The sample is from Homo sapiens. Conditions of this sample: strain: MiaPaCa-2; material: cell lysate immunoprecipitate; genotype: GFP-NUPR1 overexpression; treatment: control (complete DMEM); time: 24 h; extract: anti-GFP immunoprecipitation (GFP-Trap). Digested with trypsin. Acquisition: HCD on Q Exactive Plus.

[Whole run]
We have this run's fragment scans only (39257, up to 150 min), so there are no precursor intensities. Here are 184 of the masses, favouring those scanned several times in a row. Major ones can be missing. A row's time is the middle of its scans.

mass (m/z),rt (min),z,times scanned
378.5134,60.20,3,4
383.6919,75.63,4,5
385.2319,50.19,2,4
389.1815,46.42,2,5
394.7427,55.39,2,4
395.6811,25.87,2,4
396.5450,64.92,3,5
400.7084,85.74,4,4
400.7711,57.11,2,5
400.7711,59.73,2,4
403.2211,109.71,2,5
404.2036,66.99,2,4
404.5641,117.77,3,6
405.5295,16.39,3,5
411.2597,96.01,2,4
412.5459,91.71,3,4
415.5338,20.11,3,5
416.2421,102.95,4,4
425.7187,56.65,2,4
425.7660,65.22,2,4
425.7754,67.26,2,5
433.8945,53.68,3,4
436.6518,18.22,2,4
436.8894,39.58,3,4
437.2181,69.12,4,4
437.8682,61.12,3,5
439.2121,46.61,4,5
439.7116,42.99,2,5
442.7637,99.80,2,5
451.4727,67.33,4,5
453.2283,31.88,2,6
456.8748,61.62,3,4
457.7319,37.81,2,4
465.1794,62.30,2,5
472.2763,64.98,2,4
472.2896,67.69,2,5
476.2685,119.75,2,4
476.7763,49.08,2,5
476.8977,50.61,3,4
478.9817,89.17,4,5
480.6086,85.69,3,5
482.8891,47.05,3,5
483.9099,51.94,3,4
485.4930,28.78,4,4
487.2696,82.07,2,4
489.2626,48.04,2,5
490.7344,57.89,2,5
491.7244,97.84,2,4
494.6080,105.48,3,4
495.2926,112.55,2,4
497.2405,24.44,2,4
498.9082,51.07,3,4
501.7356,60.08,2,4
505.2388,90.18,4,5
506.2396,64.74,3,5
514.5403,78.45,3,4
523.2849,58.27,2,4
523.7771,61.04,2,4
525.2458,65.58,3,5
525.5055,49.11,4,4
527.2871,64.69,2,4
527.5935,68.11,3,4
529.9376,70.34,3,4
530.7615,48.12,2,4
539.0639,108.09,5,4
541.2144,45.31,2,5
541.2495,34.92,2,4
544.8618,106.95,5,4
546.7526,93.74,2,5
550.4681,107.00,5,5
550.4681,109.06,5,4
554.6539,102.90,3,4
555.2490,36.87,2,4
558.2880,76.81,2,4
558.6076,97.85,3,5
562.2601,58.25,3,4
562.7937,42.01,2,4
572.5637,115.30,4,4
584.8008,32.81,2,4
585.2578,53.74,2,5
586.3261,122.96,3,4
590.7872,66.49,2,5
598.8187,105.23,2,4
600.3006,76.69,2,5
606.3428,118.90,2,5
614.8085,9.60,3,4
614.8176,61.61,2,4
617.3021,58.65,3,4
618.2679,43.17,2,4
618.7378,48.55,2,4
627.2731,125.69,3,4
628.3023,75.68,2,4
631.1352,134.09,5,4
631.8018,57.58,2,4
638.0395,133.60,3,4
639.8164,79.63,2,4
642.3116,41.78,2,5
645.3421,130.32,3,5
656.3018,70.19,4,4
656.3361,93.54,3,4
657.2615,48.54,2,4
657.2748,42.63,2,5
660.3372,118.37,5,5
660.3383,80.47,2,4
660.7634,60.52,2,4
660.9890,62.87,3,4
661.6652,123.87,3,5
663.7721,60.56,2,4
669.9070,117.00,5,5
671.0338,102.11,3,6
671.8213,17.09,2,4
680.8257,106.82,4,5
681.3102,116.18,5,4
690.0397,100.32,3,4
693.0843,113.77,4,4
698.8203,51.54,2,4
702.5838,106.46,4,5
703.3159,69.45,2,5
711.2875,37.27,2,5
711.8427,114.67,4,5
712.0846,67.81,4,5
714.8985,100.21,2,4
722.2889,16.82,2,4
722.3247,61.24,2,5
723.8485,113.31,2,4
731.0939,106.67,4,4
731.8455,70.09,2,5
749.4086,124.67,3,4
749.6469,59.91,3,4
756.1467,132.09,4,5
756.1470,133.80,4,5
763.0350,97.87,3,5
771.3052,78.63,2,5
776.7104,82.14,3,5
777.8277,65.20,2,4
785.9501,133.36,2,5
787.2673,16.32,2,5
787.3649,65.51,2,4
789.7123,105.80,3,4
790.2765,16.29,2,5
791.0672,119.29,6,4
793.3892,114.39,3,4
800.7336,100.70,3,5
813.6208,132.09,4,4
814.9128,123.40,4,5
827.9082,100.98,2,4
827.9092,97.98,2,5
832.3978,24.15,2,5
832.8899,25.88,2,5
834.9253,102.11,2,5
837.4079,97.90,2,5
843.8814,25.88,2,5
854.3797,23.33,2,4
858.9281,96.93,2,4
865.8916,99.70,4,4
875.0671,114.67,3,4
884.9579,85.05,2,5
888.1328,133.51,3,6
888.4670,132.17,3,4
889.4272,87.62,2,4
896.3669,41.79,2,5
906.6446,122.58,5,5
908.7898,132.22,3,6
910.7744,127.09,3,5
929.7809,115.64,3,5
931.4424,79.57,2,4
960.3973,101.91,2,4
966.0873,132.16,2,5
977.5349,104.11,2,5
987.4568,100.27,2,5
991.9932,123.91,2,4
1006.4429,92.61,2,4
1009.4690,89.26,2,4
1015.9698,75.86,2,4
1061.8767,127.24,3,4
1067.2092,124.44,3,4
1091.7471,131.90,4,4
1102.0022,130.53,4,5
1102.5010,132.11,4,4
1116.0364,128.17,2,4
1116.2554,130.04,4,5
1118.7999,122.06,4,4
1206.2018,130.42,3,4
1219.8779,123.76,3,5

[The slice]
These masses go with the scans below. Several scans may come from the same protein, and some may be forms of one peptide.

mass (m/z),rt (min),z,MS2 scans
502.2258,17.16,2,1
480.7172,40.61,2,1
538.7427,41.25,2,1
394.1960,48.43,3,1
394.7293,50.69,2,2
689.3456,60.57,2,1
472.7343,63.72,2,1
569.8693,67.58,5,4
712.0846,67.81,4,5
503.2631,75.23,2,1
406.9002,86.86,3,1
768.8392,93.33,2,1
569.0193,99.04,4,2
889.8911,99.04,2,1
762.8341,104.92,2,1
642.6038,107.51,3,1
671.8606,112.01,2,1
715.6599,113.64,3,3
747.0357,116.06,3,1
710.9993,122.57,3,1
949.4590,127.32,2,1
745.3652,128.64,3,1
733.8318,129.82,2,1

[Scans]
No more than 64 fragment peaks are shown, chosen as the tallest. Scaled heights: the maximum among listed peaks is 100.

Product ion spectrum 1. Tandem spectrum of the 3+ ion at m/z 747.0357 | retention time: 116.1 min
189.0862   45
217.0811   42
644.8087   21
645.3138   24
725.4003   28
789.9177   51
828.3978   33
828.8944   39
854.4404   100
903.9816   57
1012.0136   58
Proposed peptide: SESEVEEAAAIIAQRPD[+57.0215]NPR
Confidence in the match: 0.30
Lower-ranked matches: anything else - 0.70
From: Drebrin (DBN1, Q16643), if the peptide is right
Interpreted peaks:
189.0862   45 a2
217.0811   42 b2
644.8087   21 unassigned
645.3138   24 unassigned
725.4003   28 y13^2
789.9177   51 y14^2
828.3978   33 unassigned
828.8944   39 unassigned
854.4404   100 y15^2
903.9816   57 y16^2
1012.0136   58 y18^2

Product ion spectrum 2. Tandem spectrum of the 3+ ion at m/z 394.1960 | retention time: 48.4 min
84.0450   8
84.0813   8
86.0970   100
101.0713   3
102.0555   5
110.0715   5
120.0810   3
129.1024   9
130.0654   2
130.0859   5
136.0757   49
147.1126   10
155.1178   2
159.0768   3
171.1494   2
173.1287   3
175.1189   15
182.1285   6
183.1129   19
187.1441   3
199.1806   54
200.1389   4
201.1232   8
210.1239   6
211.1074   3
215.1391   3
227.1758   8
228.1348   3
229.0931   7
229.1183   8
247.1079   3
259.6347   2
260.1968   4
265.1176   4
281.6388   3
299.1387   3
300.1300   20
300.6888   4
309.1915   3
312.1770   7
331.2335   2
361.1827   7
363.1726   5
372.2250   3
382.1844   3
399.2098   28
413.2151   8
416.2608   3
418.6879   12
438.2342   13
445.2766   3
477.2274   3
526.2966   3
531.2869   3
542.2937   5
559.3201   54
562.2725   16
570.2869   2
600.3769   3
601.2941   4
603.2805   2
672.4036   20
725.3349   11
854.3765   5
Proposed peptide: QVVEYYSHR
Confidence in the match: 0.99
Lower-ranked matches: none in contention
From: Copine-7 (CPNE7, Q9UBL6)
Interpreted peaks:
84.0450   8 imm. E-H2O
84.0813   8 unassigned
86.0970   100 unassigned
101.0713   3 a1
102.0555   5 imm. E
110.0715   5 imm. H
120.0810   3 unassigned
129.1024   9 unassigned
130.0654   2 unassigned
130.0859   5 unassigned
136.0757   49 imm. Y
147.1126   10 unassigned
155.1178   2 unassigned
159.0768   3 unassigned
171.1494   2 unassigned
173.1287   3 unassigned
175.1189   15 y1
182.1285   6 unassigned
183.1129   19 unassigned
187.1441   3 unassigned
199.1806   54 unassigned
200.1389   4 a2
201.1232   8 unassigned
210.1239   6 b2-H2O
211.1074   3 b2-NH3
215.1391   3 unassigned
227.1758   8 unassigned
228.1348   3 b2
229.0931   7 unassigned
229.1183   8 unassigned
247.1079   3 unassigned
259.6347   2 unassigned
260.1968   4 unassigned
265.1176   4 unassigned
281.6388   3 y4^2
299.1387   3 unassigned
300.1300   20 unassigned
300.6888   4 unassigned
309.1915   3 b3-H2O
312.1770   7 y2
331.2335   2 unassigned
361.1827   7 unassigned
363.1726   5 y5^2
372.2250   3 unassigned
382.1844   3 y3-NH3
399.2098   28 y3
413.2151   8 unassigned
416.2608   3 unassigned
418.6879   12 y6-H2O^2
438.2342   13 b4-H2O
445.2766   3 unassigned
477.2274   3 y7^2
526.2966   3 unassigned
531.2869   3 unassigned
542.2937   5 unassigned
559.3201   54 unassigned
562.2725   16 y4
570.2869   2 unassigned
600.3769   3 unassigned
601.2941   4 b5-H2O
603.2805   2 unassigned
672.4036   20 unassigned
725.3349   11 y5
854.3765   5 y6

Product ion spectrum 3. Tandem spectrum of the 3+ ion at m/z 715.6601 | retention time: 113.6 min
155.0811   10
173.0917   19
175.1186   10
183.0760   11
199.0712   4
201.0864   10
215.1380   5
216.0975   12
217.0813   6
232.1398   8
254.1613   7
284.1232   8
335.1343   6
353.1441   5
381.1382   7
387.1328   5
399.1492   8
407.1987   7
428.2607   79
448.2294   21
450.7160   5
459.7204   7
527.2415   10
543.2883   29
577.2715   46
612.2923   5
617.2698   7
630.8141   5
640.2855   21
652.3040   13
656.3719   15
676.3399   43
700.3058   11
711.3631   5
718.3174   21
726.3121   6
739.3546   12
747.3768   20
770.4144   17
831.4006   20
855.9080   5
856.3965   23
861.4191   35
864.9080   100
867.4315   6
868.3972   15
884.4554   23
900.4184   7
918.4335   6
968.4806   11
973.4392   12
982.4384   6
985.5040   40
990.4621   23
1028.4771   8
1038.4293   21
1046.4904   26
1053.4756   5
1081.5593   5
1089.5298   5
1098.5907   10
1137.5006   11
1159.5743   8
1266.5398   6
Proposed peptide: EATDPRPC[+57.0215]EVENAVESWR
Confidence in the match: 0.99
Lower-ranked matches: none in contention
From: F-actin-capping protein subunit alpha-2 (CAPZA2, P47755)
Interpreted peaks:
155.0811   10 unassigned
173.0917   19 a2
175.1186   10 y1
183.0760   11 b2-H2O
199.0712   4 int TD-H2O
201.0864   10 b2
215.1380   5 unassigned
216.0975   12 unassigned
217.0813   6 int TD
232.1398   8 unassigned
254.1613   7 int PR
284.1232   8 b3-H2O
335.1343   6 unassigned
353.1441   5 unassigned
381.1382   7 unassigned
387.1328   5 int PC[+57.0215]E
399.1492   8 b4-H2O
407.1987   7 unassigned
428.2607   79 unassigned
448.2294   21 y3
450.7160   5 unassigned
459.7204   7 unassigned
527.2415   10 unassigned
543.2883   29 unassigned
577.2715   46 y4
612.2923   5 unassigned
617.2698   7 unassigned
630.8141   5 unassigned
640.2855   21 int PRPC[+57.0215]E
652.3040   13 b6-H2O
656.3719   15 unassigned
676.3399   43 y5
700.3058   11 unassigned
711.3631   5 unassigned
718.3174   21 unassigned
726.3121   6 b13-H2O^2
739.3546   12 int PRPC[+57.0215]EV
747.3768   20 y6
770.4144   17 unassigned
831.4006   20 unassigned
855.9080   5 y14-H2O^2
856.3965   23 y14-NH3^2
861.4191   35 y7
864.9080   100 y14^2
867.4315   6 unassigned
868.3972   15 unassigned
884.4554   23 unassigned
900.4184   7 unassigned
918.4335   6 unassigned
968.4806   11 unassigned
973.4392   12 y8-NH3
982.4384   6 unassigned
985.5040   40 unassigned
990.4621   23 y8
1028.4771   8 unassigned
1038.4293   21 b9-H2O
1046.4904   26 unassigned
1053.4756   5 unassigned
1081.5593   5 unassigned
1089.5298   5 y9
1098.5907   10 unassigned
1137.5006   11 b10-H2O
1159.5743   8 unassigned
1266.5398   6 b11-H2O

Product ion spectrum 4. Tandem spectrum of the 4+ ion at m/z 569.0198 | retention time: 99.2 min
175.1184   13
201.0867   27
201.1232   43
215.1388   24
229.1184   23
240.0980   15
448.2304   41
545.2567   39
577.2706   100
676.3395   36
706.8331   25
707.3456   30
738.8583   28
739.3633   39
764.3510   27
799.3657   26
Compared with scan 3, the neutral mass is about 128.09 Da heavier. Shared peaks include scan 3's y1, y3, y4 and y5.
Proposed peptide: KEATDPRPC[+57.0215]EVENAVESWR
Confidence in the match: 0.90
Lower-ranked matches: none in contention
From: F-actin-capping protein subunit alpha-2 (CAPZA2, P47755)
Interpreted peaks:
175.1184   13 y1
201.0867   27 int EA
201.1232   43 int EV-CO
215.1388   24 unassigned
229.1184   23 int EV
240.0980   15 unassigned
448.2304   41 y3
545.2567   39 b5
577.2706   100 y4
676.3395   36 y5
706.8331   25 b12^2
707.3456   30 unassigned
738.8583   28 unassigned
739.3633   39 unassigned
764.3510   27 unassigned
799.3657   26 b14^2

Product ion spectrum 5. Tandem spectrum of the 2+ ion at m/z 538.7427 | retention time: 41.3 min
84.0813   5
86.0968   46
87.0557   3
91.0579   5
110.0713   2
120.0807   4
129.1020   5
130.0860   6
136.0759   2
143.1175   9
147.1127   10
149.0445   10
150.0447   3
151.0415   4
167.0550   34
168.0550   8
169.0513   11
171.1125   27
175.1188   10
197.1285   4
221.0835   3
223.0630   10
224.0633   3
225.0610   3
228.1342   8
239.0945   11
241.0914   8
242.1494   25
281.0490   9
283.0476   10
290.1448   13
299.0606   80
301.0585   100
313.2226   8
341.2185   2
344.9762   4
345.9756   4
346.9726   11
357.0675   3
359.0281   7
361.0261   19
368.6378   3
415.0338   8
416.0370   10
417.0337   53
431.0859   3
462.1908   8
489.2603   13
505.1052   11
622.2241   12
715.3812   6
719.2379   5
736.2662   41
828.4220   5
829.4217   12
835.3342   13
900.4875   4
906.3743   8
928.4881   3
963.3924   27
Proposed peptide: IGAVNC[+57.0215]GDDR
Confidence in the match: 0.99
Lower-ranked matches: none in contention
From: DnaJ homolog subfamily C member 10 (DNAJC10, Q8IXB1)
Interpreted peaks:
84.0813   5 unassigned
86.0968   46 imm. L/I
87.0557   3 imm. N
91.0579   5 unassigned
110.0713   2 unassigned
120.0807   4 unassigned
129.1020   5 unassigned
130.0860   6 unassigned
136.0759   2 unassigned
143.1175   9 a2
147.1127   10 unassigned
149.0445   10 unassigned
150.0447   3 unassigned
151.0415   4 unassigned
167.0550   34 unassigned
168.0550   8 unassigned
169.0513   11 unassigned
171.1125   27 b2
175.1188   10 y1
197.1285   4 unassigned
221.0835   3 unassigned
223.0630   10 unassigned
224.0633   3 unassigned
225.0610   3 unassigned
228.1342   8 int GAV
239.0945   11 unassigned
241.0914   8 unassigned
242.1494   25 b3
281.0490   9 unassigned
283.0476   10 unassigned
290.1448   13 y2
299.0606   80 unassigned
301.0585   100 unassigned
313.2226   8 a4
341.2185   2 b4
344.9762   4 unassigned
345.9756   4 unassigned
346.9726   11 unassigned
357.0675   3 unassigned
359.0281   7 unassigned
361.0261   19 unassigned
368.6378   3 y6^2
415.0338   8 unassigned
416.0370   10 unassigned
417.0337   53 unassigned
431.0859   3 unassigned
462.1908   8 y4
489.2603   13 unassigned
505.1052   11 unassigned
622.2241   12 y5
715.3812   6 unassigned
719.2379   5 y6-NH3
736.2662   41 y6
828.4220   5 unassigned
829.4217   12 unassigned
835.3342   13 y7
900.4875   4 unassigned
906.3743   8 y8
928.4881   3 unassigned
963.3924   27 y9

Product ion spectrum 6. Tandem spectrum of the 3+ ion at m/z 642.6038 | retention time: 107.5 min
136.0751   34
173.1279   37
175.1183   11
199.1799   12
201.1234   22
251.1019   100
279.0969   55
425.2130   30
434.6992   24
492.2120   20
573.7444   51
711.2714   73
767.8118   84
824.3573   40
Proposed peptide: DYLLC[+57.0215]DYN[+0.9840]RDGDSYR
Confidence in the match: 0.98
Lower-ranked matches: none in contention
From: F-actin-capping protein subunit beta (CAPZB, P47756)
Interpreted peaks:
136.0751   34 imm. Y
173.1279   37 unassigned
175.1183   11 y1
199.1799   12 unassigned
201.1234   22 unassigned
251.1019   100 a2
279.0969   55 b2
425.2130   30 y3
434.6992   24 y7^2
492.2120   20 y8^2
573.7444   51 y9^2
711.2714   73 y11^2
767.8118   84 y12^2
824.3573   40 y13^2

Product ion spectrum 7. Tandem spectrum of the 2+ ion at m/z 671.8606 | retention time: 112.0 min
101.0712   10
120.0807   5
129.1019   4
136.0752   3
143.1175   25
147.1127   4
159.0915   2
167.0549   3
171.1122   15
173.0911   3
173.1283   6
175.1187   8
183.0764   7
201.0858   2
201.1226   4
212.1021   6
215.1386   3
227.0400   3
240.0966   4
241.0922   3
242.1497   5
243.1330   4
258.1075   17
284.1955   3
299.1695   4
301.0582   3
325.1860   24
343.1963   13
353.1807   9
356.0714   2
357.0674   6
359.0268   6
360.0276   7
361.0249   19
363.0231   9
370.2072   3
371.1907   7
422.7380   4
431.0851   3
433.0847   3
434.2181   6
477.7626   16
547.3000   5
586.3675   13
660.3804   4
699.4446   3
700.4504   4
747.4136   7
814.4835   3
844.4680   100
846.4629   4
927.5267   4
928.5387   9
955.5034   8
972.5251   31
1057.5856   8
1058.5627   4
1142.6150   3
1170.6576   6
Proposed peptide: EAGIQPSLLC[+57.0215]VR
Confidence in the match: 0.99
Lower-ranked matches: none in contention
From: Melanotransferrin (MELTF, P08582)
Interpreted peaks:
101.0712   10 imm. Q
120.0807   5 unassigned
129.1019   4 unassigned
136.0752   3 unassigned
143.1175   25 int GI-CO
147.1127   4 unassigned
159.0915   2 unassigned
167.0549   3 unassigned
171.1122   15 int GI
173.0911   3 a2
173.1283   6 int SL-CO
175.1187   8 y1
183.0764   7 b2-H2O
201.0858   2 b2
201.1226   4 int SL
212.1021   6 unassigned
215.1386   3 unassigned
227.0400   3 unassigned
240.0966   4 b3-H2O
241.0922   3 unassigned
242.1497   5 int IQ
243.1330   4 unassigned
258.1075   17 b3
284.1955   3 unassigned
299.1695   4 int GIQ
301.0582   3 unassigned
325.1860   24 unassigned
343.1963   13 a4
353.1807   9 b4-H2O
356.0714   2 unassigned
357.0674   6 unassigned
359.0268   6 unassigned
360.0276   7 unassigned
361.0249   19 unassigned
363.0231   9 unassigned
370.2072   3 int AGIQ
371.1907   7 b4
422.7380   4 y7^2
431.0851   3 unassigned
433.0847   3 unassigned
434.2181   6 y3
477.7626   16 y8-H2O^2
547.3000   5 y4
586.3675   13 unassigned
660.3804   4 y5
699.4446   3 unassigned
700.4504   4 unassigned
747.4136   7 y6
814.4835   3 unassigned
844.4680   100 y7
846.4629   4 unassigned
927.5267   4 unassigned
928.5387   9 unassigned
955.5034   8 y8-NH3
972.5251   31 y8
1057.5856   8 unassigned
1058.5627   4 unassigned
1142.6150   3 unassigned
1170.6576   6 unassigned

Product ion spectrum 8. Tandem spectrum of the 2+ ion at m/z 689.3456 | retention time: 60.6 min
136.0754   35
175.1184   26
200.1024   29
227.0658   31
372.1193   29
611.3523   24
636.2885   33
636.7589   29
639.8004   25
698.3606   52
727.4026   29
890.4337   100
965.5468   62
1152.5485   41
Proposed peptide: unidentified

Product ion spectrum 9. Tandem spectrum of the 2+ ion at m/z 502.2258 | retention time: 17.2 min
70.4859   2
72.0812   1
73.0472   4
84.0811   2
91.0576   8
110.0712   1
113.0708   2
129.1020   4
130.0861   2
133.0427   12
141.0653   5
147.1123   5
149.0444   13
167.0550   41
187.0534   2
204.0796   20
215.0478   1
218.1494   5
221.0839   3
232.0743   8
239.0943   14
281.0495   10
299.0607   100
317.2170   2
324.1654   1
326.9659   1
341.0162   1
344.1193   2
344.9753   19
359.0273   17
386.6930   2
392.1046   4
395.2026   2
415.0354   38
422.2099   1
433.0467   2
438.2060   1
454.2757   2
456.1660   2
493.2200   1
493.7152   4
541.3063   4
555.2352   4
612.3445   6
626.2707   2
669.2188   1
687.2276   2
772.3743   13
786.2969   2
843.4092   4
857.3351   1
Proposed peptide: C[+57.0215]AC[+57.0215]ASHVAK
Confidence in the match: 0.99
Lower-ranked matches: none in contention
From: Drebrin (DBN1, Q16643)
Interpreted peaks:
70.4859   2 unassigned
72.0812   1 imm. V
73.0472   4 unassigned
84.0811   2 imm. K-NH3
91.0576   8 unassigned
110.0712   1 imm. H
113.0708   2 unassigned
129.1020   4 y1-H2O
130.0861   2 y1-NH3
133.0427   12 a1
141.0653   5 unassigned
147.1123   5 y1
149.0444   13 unassigned
167.0550   41 unassigned
187.0534   2 unassigned
204.0796   20 a2
215.0478   1 unassigned
218.1494   5 y2
221.0839   3 unassigned
232.0743   8 b2
239.0943   14 unassigned
281.0495   10 unassigned
299.0607   100 unassigned
317.2170   2 y3
324.1654   1 int SHV
326.9659   1 unassigned
341.0162   1 unassigned
344.1193   2 b6^2
344.9753   19 unassigned
359.0273   17 unassigned
386.6930   2 y7^2
392.1046   4 b3
395.2026   2 int ASHV
415.0354   38 unassigned
422.2099   1 y8^2
433.0467   2 unassigned
438.2060   1 unassigned
454.2757   2 y4
456.1660   2 int C[+57.0215]ASH
493.2200   1 p-H2O^2
493.7152   4 p-NH3^2
541.3063   4 y5
555.2352   4 unassigned
612.3445   6 y6
626.2707   2 unassigned
669.2188   1 b6-H2O
687.2276   2 b6
772.3743   13 y7
786.2969   2 b7
843.4092   4 y8
857.3351   1 b8

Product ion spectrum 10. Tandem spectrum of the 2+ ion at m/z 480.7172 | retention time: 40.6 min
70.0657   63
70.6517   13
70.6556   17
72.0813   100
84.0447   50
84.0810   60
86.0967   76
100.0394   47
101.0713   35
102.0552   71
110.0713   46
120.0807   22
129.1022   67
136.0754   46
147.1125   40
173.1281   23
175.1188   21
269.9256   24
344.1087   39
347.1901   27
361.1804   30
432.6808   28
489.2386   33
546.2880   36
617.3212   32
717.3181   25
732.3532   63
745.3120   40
Proposed peptide: [+42.0106]-GEDAAQAEK
Confidence in the match: 0.99
Lower-ranked matches: none in contention
From: Caveolae-associated protein 2 (CAVIN2, O95810)
Interpreted peaks:
70.0657   63 unassigned
70.6517   13 unassigned
70.6556   17 unassigned
72.0813   100 unassigned
84.0447   50 imm. E-H2O
84.0810   60 imm. K-NH3
86.0967   76 unassigned
100.0394   47 b1
101.0713   35 imm. Q
102.0552   71 imm. E
110.0713   46 unassigned
120.0807   22 unassigned
129.1022   67 y1-H2O
136.0754   46 unassigned
147.1125   40 y1
173.1281   23 unassigned
175.1188   21 unassigned
269.9256   24 unassigned
344.1087   39 b3
347.1901   27 y3
361.1804   30 unassigned
432.6808   28 unassigned
489.2386   33 unassigned
546.2880   36 y5
617.3212   32 y6
717.3181   25 unassigned
732.3532   63 y7
745.3120   40 unassigned

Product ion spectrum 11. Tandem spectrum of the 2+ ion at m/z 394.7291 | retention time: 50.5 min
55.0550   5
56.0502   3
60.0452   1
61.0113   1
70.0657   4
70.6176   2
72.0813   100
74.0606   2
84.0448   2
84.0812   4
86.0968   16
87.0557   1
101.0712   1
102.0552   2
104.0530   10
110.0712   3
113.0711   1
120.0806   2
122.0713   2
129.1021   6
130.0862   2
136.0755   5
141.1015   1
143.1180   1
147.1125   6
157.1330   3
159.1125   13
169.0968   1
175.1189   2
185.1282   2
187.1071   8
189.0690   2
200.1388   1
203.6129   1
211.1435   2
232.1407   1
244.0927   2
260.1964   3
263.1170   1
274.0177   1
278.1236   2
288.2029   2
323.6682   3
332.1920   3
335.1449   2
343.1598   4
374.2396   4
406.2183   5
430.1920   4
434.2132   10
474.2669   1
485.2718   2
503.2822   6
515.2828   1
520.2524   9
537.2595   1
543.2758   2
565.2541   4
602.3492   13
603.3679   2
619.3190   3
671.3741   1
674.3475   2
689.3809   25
Proposed peptide: VSVENIK
Confidence in the match: 0.99
Lower-ranked matches: none in contention
From: Anamorsin (CIAPIN1, Q6FI81) (or a close relative)
Interpreted peaks:
55.0550   5 unassigned
56.0502   3 unassigned
60.0452   1 imm. S
61.0113   1 unassigned
70.0657   4 unassigned
70.6176   2 unassigned
72.0813   100 imm. V
74.0606   2 unassigned
84.0448   2 imm. E-H2O
84.0812   4 imm. K-NH3
86.0968   16 imm. L/I
87.0557   1 imm. N
101.0712   1 unassigned
102.0552   2 imm. E
104.0530   10 unassigned
110.0712   3 unassigned
113.0711   1 unassigned
120.0806   2 unassigned
122.0713   2 unassigned
129.1021   6 y1-H2O
130.0862   2 y1-NH3
136.0755   5 unassigned
141.1015   1 unassigned
143.1180   1 unassigned
147.1125   6 y1
157.1330   3 unassigned
159.1125   13 a2
169.0968   1 b2-H2O
175.1189   2 unassigned
185.1282   2 unassigned
187.1071   8 b2
189.0690   2 unassigned
200.1388   1 unassigned
203.6129   1 unassigned
211.1435   2 unassigned
232.1407   1 unassigned
244.0927   2 int EN
260.1964   3 y2
263.1170   1 unassigned
274.0177   1 unassigned
278.1236   2 unassigned
288.2029   2 unassigned
323.6682   3 unassigned
332.1920   3 unassigned
335.1449   2 unassigned
343.1598   4 int VEN
374.2396   4 y3
406.2183   5 unassigned
430.1920   4 int SVEN
434.2132   10 unassigned
474.2669   1 unassigned
485.2718   2 y4-H2O
503.2822   6 y4
515.2828   1 unassigned
520.2524   9 unassigned
537.2595   1 unassigned
543.2758   2 unassigned
565.2541   4 unassigned
602.3492   13 y5
603.3679   2 unassigned
619.3190   3 unassigned
671.3741   1 y6-H2O
674.3475   2 unassigned
689.3809   25 y6

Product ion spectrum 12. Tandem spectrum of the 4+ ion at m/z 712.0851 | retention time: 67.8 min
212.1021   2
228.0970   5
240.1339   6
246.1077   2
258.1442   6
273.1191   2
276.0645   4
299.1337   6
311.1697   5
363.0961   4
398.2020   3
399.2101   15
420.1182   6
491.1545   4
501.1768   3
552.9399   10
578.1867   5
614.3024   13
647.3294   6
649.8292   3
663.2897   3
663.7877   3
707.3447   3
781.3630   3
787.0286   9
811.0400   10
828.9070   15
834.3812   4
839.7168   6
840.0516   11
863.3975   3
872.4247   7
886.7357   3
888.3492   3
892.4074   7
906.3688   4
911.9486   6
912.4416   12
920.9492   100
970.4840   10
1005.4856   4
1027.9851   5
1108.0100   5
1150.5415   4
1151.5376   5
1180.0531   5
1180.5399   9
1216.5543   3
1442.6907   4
Proposed peptide: VASASAGSC[+57.0215]DVPSPFNHRPGSHLDSHR
Confidence in the match: 0.99
Lower-ranked matches: none in contention
From: Drebrin (DBN1, Q16643)
Interpreted peaks:
212.1021   2 unassigned
228.0970   5 int SAS-H2O
240.1339   6 b3-H2O
246.1077   2 int SAS
258.1442   6 b3
273.1191   2 unassigned
276.0645   4 int C[+57.0215]D
299.1337   6 unassigned
311.1697   5 b4-H2O
363.0961   4 int SC[+57.0215]D
398.2020   3 b5-H2O
399.2101   15 y3
420.1182   6 int GSC[+57.0215]D
491.1545   4 unassigned
501.1768   3 unassigned
552.9399   10 y14^3
578.1867   5 unassigned
614.3024   13 y16^3
647.3294   6 y17^3
649.8292   3 y11^2
663.2897   3 unassigned
663.7877   3 unassigned
707.3447   3 unassigned
781.3630   3 unassigned
787.0286   9 y21^3
811.0400   10 unassigned
828.9070   15 y14^2
834.3812   4 y7-NH3
839.7168   6 y23^3
840.0516   11 y23^3 iso1
863.3975   3 y24^3
872.4247   7 y15^2
886.7357   3 unassigned
888.3492   3 b10-H2O
892.4074   7 y25^3
906.3688   4 b10
911.9486   6 y16-H2O^2
912.4416   12 y16-NH3^2
920.9492   100 y16^2
970.4840   10 y17^2
1005.4856   4 y9
1027.9851   5 unassigned
1108.0100   5 y19^2
1150.5415   4 unassigned
1151.5376   5 y20^2
1180.0531   5 unassigned
1180.5399   9 unassigned
1216.5543   3 unassigned
1442.6907   4 unassigned

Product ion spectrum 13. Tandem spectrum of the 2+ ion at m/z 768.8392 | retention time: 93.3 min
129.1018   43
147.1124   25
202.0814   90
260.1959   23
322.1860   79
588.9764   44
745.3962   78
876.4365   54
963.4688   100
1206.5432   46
Proposed peptide: SNEDQSMGNWQIK
Confidence in the match: 0.99
Lower-ranked matches: none in contention
From: Prelamin-A/C (LMNA, P02545)
Interpreted peaks:
129.1018   43 y1-H2O
147.1124   25 y1
202.0814   90 b2
260.1959   23 y2
322.1860   79 unassigned
588.9764   44 unassigned
745.3962   78 y6
876.4365   54 y7
963.4688   100 y8
1206.5432   46 y10

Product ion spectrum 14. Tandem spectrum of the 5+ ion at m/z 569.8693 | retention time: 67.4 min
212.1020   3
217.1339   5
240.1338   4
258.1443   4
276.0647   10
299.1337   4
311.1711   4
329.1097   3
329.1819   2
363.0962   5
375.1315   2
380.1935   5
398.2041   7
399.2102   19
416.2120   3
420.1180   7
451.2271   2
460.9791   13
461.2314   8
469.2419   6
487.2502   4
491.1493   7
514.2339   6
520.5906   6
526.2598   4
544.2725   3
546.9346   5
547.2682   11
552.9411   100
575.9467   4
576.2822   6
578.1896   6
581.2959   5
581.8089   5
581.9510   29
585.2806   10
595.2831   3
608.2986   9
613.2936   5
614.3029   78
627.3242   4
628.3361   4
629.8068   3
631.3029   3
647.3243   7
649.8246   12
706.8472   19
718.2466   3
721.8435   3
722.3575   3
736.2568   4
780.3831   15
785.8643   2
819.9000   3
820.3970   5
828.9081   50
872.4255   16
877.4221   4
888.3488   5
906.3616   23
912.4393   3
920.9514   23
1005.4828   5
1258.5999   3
Same neutral mass as scan 12, in a different charge state and at about the same time. The peaks in common include that scan's y9, y11^2, y14^2, y14^3, y15^2, y16^2, y16^3 and y17^3.
Proposed peptide: VASASAGSC[+57.0215]DVPSPFNHRPGSHLDSHR
Confidence in the match: 0.99
Lower-ranked matches: none in contention
From: Drebrin (DBN1, Q16643)
Interpreted peaks:
212.1020   3 unassigned
217.1339   5 unassigned
240.1338   4 b3-H2O
258.1443   4 b3
276.0647   10 int C[+57.0215]D
299.1337   4 unassigned
311.1711   4 b4-H2O
329.1097   3 unassigned
329.1819   2 b4
363.0962   5 int SC[+57.0215]D
375.1315   2 int C[+57.0215]DV
380.1935   5 unassigned
398.2041   7 b5-H2O
399.2102   19 y3
416.2120   3 b5
420.1180   7 int GSC[+57.0215]D
451.2271   2 unassigned
460.9791   13 unassigned
461.2314   8 unassigned
469.2419   6 b6-H2O
487.2502   4 b6
491.1493   7 unassigned
514.2339   6 y4
520.5906   6 y13^3
526.2598   4 b7-H2O
544.2725   3 b7
546.9346   5 unassigned
547.2682   11 unassigned
552.9411   100 y14^3
575.9467   4 unassigned
576.2822   6 unassigned
578.1896   6 unassigned
581.2959   5 y10^2
581.8089   5 unassigned
581.9510   29 y15^3
585.2806   10 unassigned
595.2831   3 unassigned
608.2986   9 unassigned
613.2936   5 b8-H2O
614.3029   78 y16^3
627.3242   4 y5
628.3361   4 unassigned
629.8068   3 unassigned
631.3029   3 b8
647.3243   7 y17^3
649.8246   12 y11^2
706.8472   19 y12^2
718.2466   3 unassigned
721.8435   3 unassigned
722.3575   3 unassigned
736.2568   4 unassigned
780.3831   15 y13^2
785.8643   2 unassigned
819.9000   3 y14-H2O^2
820.3970   5 y14-NH3^2
828.9081   50 y14^2
872.4255   16 y15^2
877.4221   4 unassigned
888.3488   5 b10-H2O
906.3616   23 b10
912.4393   3 y16-NH3^2
920.9514   23 y16^2
1005.4828   5 y9
1258.5999   3 unassigned

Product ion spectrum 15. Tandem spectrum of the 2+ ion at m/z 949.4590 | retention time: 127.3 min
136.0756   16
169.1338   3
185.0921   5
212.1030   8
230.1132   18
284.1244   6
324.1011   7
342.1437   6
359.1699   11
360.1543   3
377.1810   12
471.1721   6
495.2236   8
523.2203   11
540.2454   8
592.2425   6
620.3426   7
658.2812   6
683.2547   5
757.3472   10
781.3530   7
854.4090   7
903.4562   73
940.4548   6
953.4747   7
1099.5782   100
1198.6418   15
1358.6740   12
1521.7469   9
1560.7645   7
Proposed peptide: QTFYC[+57.0215]VPVPGESTWVK
Confidence in the match: 0.90
Lower-ranked matches: none in contention
From: Mini-chromosome maintenance complex-binding protein (MCMBP, Q9BTE3)
Interpreted peaks:
136.0756   16 imm. Y
169.1338   3 unassigned
185.0921   5 unassigned
212.1030   8 b2-H2O
230.1132   18 b2
284.1244   6 int PGE
324.1011   7 int YC[+57.0215]
342.1437   6 unassigned
359.1699   11 b3-H2O
360.1543   3 b3-NH3
377.1810   12 b3
471.1721   6 int FYC[+57.0215]
495.2236   8 unassigned
523.2203   11 b4-NH3
540.2454   8 b4
592.2425   6 unassigned
620.3426   7 y5
658.2812   6 int PGESTW
683.2547   5 b5-NH3
757.3472   10 unassigned
781.3530   7 unassigned
854.4090   7 unassigned
903.4562   73 y8
940.4548   6 p-H2O^2
953.4747   7 unassigned
1099.5782   100 y10
1198.6418   15 y11
1358.6740   12 y12
1521.7469   9 y13
1560.7645   7 unassigned

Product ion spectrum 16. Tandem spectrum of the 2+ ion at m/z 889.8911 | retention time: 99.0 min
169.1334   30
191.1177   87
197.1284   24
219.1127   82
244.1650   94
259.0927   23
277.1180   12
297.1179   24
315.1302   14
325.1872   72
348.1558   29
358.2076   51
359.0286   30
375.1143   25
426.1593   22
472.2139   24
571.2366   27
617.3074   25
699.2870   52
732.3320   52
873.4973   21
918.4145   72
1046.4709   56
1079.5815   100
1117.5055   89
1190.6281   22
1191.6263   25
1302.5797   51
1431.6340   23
Proposed peptide: AFEEGQAQWDC[+57.0215]VNPK
Confidence in the match: 0.99
Lower-ranked matches: none in contention
From: Copine-7 (CPNE7, Q9UBL6)
Interpreted peaks:
169.1334   30 unassigned
191.1177   87 a2
197.1284   24 unassigned
219.1127   82 b2
244.1650   94 y2
259.0927   23 int EE
277.1180   12 int FE
297.1179   24 int EGQ-H2O
315.1302   14 int EGQ
325.1872   72 unassigned
348.1558   29 b3
358.2076   51 y3
359.0286   30 unassigned
375.1143   25 unassigned
426.1593   22 unassigned
472.2139   24 unassigned
571.2366   27 unassigned
617.3074   25 y5
699.2870   52 unassigned
732.3320   52 y6
873.4973   21 unassigned
918.4145   72 y7
1046.4709   56 y8
1079.5815   100 unassigned
1117.5055   89 y9
1190.6281   22 unassigned
1191.6263   25 unassigned
1302.5797   51 y11
1431.6340   23 y12

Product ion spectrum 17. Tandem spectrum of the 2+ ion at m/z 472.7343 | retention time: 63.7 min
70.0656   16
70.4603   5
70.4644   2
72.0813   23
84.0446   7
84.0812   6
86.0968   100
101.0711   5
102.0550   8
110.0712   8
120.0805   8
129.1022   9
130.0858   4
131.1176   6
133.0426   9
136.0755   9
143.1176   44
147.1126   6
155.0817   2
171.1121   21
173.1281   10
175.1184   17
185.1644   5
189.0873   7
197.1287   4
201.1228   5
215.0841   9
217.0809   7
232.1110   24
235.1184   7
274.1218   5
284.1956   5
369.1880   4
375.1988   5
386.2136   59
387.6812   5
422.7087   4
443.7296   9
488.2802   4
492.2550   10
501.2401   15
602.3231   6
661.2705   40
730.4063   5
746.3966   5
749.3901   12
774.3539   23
Proposed peptide: GLLC[+57.0215]DPNR
Confidence in the match: 0.99
Lower-ranked matches: none in contention
From: Melanotransferrin (MELTF, P08582)
Interpreted peaks:
70.0656   16 imm. P
70.4603   5 unassigned
70.4644   2 unassigned
72.0813   23 unassigned
84.0446   7 unassigned
84.0812   6 unassigned
86.0968   100 imm. L/I
101.0711   5 unassigned
102.0550   8 unassigned
110.0712   8 unassigned
120.0805   8 unassigned
129.1022   9 unassigned
130.0858   4 unassigned
131.1176   6 unassigned
133.0426   9 imm. C(cam)
136.0755   9 unassigned
143.1176   44 a2
147.1126   6 unassigned
155.0817   2 unassigned
171.1121   21 b2
173.1281   10 unassigned
175.1184   17 y1
185.1644   5 unassigned
189.0873   7 unassigned
197.1287   4 unassigned
201.1228   5 unassigned
215.0841   9 unassigned
217.0809   7 unassigned
232.1110   24 unassigned
235.1184   7 unassigned
274.1218   5 int LC[+57.0215]
284.1956   5 b3
369.1880   4 y3-NH3
375.1988   5 unassigned
386.2136   59 y3
387.6812   5 y6^2
422.7087   4 unassigned
443.7296   9 unassigned
488.2802   4 unassigned
492.2550   10 unassigned
501.2401   15 y4
602.3231   6 unassigned
661.2705   40 y5
730.4063   5 unassigned
746.3966   5 unassigned
749.3901   12 unassigned
774.3539   23 y6

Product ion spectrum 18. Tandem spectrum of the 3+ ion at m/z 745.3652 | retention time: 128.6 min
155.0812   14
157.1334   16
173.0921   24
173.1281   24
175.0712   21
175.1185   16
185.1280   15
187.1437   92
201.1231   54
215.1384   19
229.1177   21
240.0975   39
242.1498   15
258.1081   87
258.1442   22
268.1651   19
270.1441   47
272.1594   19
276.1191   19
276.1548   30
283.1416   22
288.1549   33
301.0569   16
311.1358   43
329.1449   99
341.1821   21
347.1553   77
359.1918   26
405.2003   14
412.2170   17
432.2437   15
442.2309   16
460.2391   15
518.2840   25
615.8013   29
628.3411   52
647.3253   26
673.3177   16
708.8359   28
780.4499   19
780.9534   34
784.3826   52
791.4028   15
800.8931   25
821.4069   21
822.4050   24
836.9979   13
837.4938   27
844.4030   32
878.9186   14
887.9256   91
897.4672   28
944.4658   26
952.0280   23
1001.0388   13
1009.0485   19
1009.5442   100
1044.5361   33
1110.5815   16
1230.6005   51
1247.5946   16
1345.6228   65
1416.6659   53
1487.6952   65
Proposed peptide: SSTAISSIAADGEFLHELEEK
Confidence in the match: 0.99
Lower-ranked matches: none in contention
From: Nuclear pore complex protein Nup155 (NUP155, O75694)
Interpreted peaks:
155.0812   14 int TA-H2O
157.1334   16 int AI-CO
173.0921   24 int TA
173.1281   24 int IS-CO
175.0712   21 b2
175.1185   16 unassigned
185.1280   15 int AI
187.1437   92 unassigned
201.1231   54 int IS
215.1384   19 unassigned
229.1177   21 unassigned
240.0975   39 unassigned
242.1498   15 unassigned
258.1081   87 b3-H2O
258.1442   22 y2-H2O
268.1651   19 unassigned
270.1441   47 int ISS-H2O
272.1594   19 int AIS
276.1191   19 b3
276.1548   30 y2
283.1416   22 unassigned
288.1549   33 int ISS
301.0569   16 unassigned
311.1358   43 unassigned
329.1449   99 b4-H2O
341.1821   21 unassigned
347.1553   77 b4
359.1918   26 int AISS
405.2003   14 y3
412.2170   17 unassigned
432.2437   15 a5
442.2309   16 b5-H2O
460.2391   15 b5
518.2840   25 y4
615.8013   29 y10^2
628.3411   52 unassigned
647.3253   26 y5
673.3177   16 y11^2
708.8359   28 y12^2
780.4499   19 unassigned
780.9534   34 unassigned
784.3826   52 y6
791.4028   15 unassigned
800.8931   25 y14^2
821.4069   21 unassigned
822.4050   24 unassigned
836.9979   13 unassigned
837.4938   27 unassigned
844.4030   32 y15^2
878.9186   14 y16-H2O^2
887.9256   91 y16^2
897.4672   28 y7
944.4658   26 y17^2
952.0280   23 unassigned
1001.0388   13 unassigned
1009.0485   19 unassigned
1009.5442   100 unassigned
1044.5361   33 y8
1110.5815   16 unassigned
1230.6005   51 y10
1247.5946   16 unassigned
1345.6228   65 y11
1416.6659   53 y12
1487.6952   65 y13

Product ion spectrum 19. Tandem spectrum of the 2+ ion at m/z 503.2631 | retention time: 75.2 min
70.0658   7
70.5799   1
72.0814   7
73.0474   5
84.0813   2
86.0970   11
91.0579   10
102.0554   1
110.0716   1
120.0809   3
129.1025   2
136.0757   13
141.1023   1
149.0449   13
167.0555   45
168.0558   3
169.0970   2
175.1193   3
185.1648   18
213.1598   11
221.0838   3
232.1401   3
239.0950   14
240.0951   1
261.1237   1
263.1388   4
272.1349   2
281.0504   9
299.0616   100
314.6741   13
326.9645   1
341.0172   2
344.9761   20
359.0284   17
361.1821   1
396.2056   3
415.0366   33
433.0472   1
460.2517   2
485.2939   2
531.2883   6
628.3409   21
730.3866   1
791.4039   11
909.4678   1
Proposed peptide: TITIESEGR
Confidence in the match: 0.90
Lower-ranked matches: none in contention
From: Chromodomain-helicase-DNA-binding protein 9 (CHD9, Q3L8U1)
Interpreted peaks:
70.0658   7 unassigned
70.5799   1 unassigned
72.0814   7 unassigned
73.0474   5 unassigned
84.0813   2 unassigned
86.0970   11 imm. L/I
91.0579   10 unassigned
102.0554   1 imm. E
110.0716   1 unassigned
120.0809   3 unassigned
129.1025   2 unassigned
136.0757   13 unassigned
141.1023   1 unassigned
149.0449   13 unassigned
167.0555   45 unassigned
168.0558   3 unassigned
169.0970   2 unassigned
175.1193   3 y1
185.1648   18 unassigned
213.1598   11 unassigned
221.0838   3 unassigned
232.1401   3 y2
239.0950   14 unassigned
240.0951   1 unassigned
261.1237   1 unassigned
263.1388   4 unassigned
272.1349   2 unassigned
281.0504   9 unassigned
299.0616   100 unassigned
314.6741   13 unassigned
326.9645   1 unassigned
341.0172   2 unassigned
344.9761   20 unassigned
359.0284   17 unassigned
361.1821   1 y3
396.2056   3 y7^2
415.0366   33 unassigned
433.0472   1 unassigned
460.2517   2 unassigned
485.2939   2 unassigned
531.2883   6 unassigned
628.3409   21 unassigned
730.3866   1 unassigned
791.4039   11 y7
909.4678   1 unassigned

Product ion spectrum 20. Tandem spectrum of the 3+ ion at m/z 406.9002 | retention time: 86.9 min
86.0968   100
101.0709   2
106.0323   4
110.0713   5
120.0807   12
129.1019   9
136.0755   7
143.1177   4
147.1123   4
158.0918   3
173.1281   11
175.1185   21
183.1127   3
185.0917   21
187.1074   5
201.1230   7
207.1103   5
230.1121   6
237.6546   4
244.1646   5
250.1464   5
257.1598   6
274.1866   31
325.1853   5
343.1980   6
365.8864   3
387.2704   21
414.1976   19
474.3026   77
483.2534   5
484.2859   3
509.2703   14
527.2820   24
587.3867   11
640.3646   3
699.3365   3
Proposed peptide: MDVKSALSIVR
Confidence in the match: 0.90
Lower-ranked matches: none in contention
From: Dual specificity protein phosphatase 3 (DUSP3, P51452)
Interpreted peaks:
86.0968   100 imm. L/I
101.0709   2 unassigned
106.0323   4 unassigned
110.0713   5 unassigned
120.0807   12 unassigned
129.1019   9 unassigned
136.0755   7 unassigned
143.1177   4 unassigned
147.1123   4 unassigned
158.0918   3 y1-NH3
173.1281   11 int LS-CO
175.1185   21 y1
183.1127   3 int LS-H2O
185.0917   21 unassigned
187.1074   5 unassigned
201.1230   7 int LS
207.1103   5 unassigned
230.1121   6 unassigned
237.6546   4 y4^2
244.1646   5 unassigned
250.1464   5 unassigned
257.1598   6 y2-NH3
274.1866   31 y2
325.1853   5 unassigned
343.1980   6 int DVK
365.8864   3 unassigned
387.2704   21 y3
414.1976   19 unassigned
474.3026   77 y4
483.2534   5 unassigned
484.2859   3 unassigned
509.2703   14 unassigned
527.2820   24 unassigned
587.3867   11 y5
640.3646   3 unassigned
699.3365   3 unassigned

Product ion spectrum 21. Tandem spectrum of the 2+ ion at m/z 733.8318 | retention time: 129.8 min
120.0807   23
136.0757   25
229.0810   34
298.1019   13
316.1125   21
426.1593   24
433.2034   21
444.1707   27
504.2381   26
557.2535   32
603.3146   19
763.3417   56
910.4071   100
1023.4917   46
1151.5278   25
Proposed peptide: [+42.0106]-ADSQLFC[+57.0215]VAEER
Confidence in the match: 0.99
Lower-ranked matches: none in contention
From: Kelch domain-containing protein 1 (KLHDC1, Q8N7A1)
Interpreted peaks:
120.0807   23 imm. F
136.0757   25 unassigned
229.0810   34 b2
298.1019   13 b3-H2O
316.1125   21 b3
426.1593   24 b4-H2O
433.2034   21 y3
444.1707   27 b4
504.2381   26 y4
557.2535   32 b5
603.3146   19 y5
763.3417   56 y6
910.4071   100 y7
1023.4917   46 y8
1151.5278   25 unassigned

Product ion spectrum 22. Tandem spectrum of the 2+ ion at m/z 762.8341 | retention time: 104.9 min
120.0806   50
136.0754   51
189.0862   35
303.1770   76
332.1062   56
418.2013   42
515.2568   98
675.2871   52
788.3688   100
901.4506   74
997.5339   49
Proposed peptide: SEDYELLC[+57.0215]PN[+0.9840]GAR
Confidence in the match: 0.98
Lower-ranked matches: none in contention
From: Melanotransferrin (MELTF, P08582)
Interpreted peaks:
120.0806   50 unassigned
136.0754   51 imm. Y
189.0862   35 a2
303.1770   76 y3
332.1062   56 b3
418.2013   42 y4
515.2568   98 y5
675.2871   52 y6
788.3688   100 y7
901.4506   74 y8
997.5339   49 unassigned

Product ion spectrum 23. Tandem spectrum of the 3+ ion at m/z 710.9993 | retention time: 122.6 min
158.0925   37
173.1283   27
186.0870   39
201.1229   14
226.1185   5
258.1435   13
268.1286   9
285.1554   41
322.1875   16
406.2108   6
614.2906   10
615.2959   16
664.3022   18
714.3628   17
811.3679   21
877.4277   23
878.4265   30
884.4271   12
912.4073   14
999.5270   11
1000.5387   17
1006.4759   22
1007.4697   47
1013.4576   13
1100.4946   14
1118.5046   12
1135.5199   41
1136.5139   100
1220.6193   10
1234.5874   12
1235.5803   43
Proposed peptide: GKHDFIGEFSTTFEEMQK
Confidence in the match: 0.90
Lower-ranked matches: none in contention
From: Copine-7 (CPNE7, Q9UBL6)
Interpreted peaks:
158.0925   37 unassigned
173.1283   27 unassigned
186.0870   39 unassigned
201.1229   14 unassigned
226.1185   5 unassigned
258.1435   13 y2-NH3
268.1286   9 y4^2
285.1554   41 unassigned
322.1875   16 unassigned
406.2108   6 y3
614.2906   10 unassigned
615.2959   16 unassigned
664.3022   18 y5
714.3628   17 unassigned
811.3679   21 y6
877.4277   23 unassigned
878.4265   30 unassigned
884.4271   12 b8
912.4073   14 y7
999.5270   11 unassigned
1000.5387   17 unassigned
1006.4759   22 unassigned
1007.4697   47 unassigned
1013.4576   13 y8
1100.4946   14 y9
1118.5046   12 b10
1135.5199   41 unassigned
1136.5139   100 unassigned
1220.6193   10 unassigned
1234.5874   12 unassigned
1235.5803   43 unassigned

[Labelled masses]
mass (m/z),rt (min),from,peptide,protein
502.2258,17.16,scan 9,C[+57.0215]AC[+57.0215]ASHVAK,DBN1
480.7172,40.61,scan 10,[+42.0106]-GEDAAQAEK,CAVIN2
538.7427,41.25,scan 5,IGAVNC[+57.0215]GDDR,DNAJC10
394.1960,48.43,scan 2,QVVEYYSHR,CPNE7
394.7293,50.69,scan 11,VSVENIK,CIAPIN1 (or a close relative)
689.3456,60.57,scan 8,not assigned,-
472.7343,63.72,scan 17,GLLC[+57.0215]DPNR,MELTF
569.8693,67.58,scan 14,VASASAGSC[+57.0215]DVPSPFNHRPGSHLDSHR,DBN1
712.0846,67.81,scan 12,VASASAGSC[+57.0215]DVPSPFNHRPGSHLDSHR,DBN1
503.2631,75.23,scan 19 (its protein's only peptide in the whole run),TITIESEGR,CHD9 (rests on one peptide)
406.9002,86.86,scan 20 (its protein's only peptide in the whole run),MDVKSALSIVR,DUSP3 (rests on one peptide)
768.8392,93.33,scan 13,SNEDQSMGNWQIK,LMNA
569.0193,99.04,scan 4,KEATDPRPC[+57.0215]EVENAVESWR,CAPZA2
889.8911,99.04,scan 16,AFEEGQAQWDC[+57.0215]VNPK,CPNE7
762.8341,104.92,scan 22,SEDYELLC[+57.0215]PN[+0.9840]GAR,MELTF
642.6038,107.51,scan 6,DYLLC[+57.0215]DYN[+0.9840]RDGDSYR,CAPZB
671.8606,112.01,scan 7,EAGIQPSLLC[+57.0215]VR,MELTF
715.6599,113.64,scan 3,EATDPRPC[+57.0215]EVENAVESWR,CAPZA2
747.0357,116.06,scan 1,SESEVEEAAAIIAQRPD[+57.0215]NPR (only a guess),"DBN1, if the peptide is right"
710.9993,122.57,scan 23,GKHDFIGEFSTTFEEMQK,CPNE7
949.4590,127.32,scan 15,QTFYC[+57.0215]VPVPGESTWVK,MCMBP
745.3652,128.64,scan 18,SSTAISSIAADGEFLHELEEK,NUP155
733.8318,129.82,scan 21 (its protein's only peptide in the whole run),[+42.0106]-ADSQLFC[+57.0215]VAEER,KLHDC1 (rests on one peptide)

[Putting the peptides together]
- Scans 2, 16 and 23: 3 peptides of Copine-7 (CPNE7, Q9UBL6). These scans cover residues 312-344 and 605-613 of its 633 residues.
- Scans 3 and 4: 2 peptides of F-actin-capping protein subunit alpha-2 (CAPZA2, P47755). These scans cover residues 103-121 of its 286 residues.
- Scans 7, 17 and 22: 3 peptides of Melanotransferrin (MELTF, P08582). These scans cover residues 45-56, 354-361 and 596-608 of its 738 residues.
- Scans 9, 12 and 14: 2 peptides of Drebrin (DBN1, Q16643). These scans cover residues 96-104 and 300-326 of its 649 residues. Scan 1 may belong here too.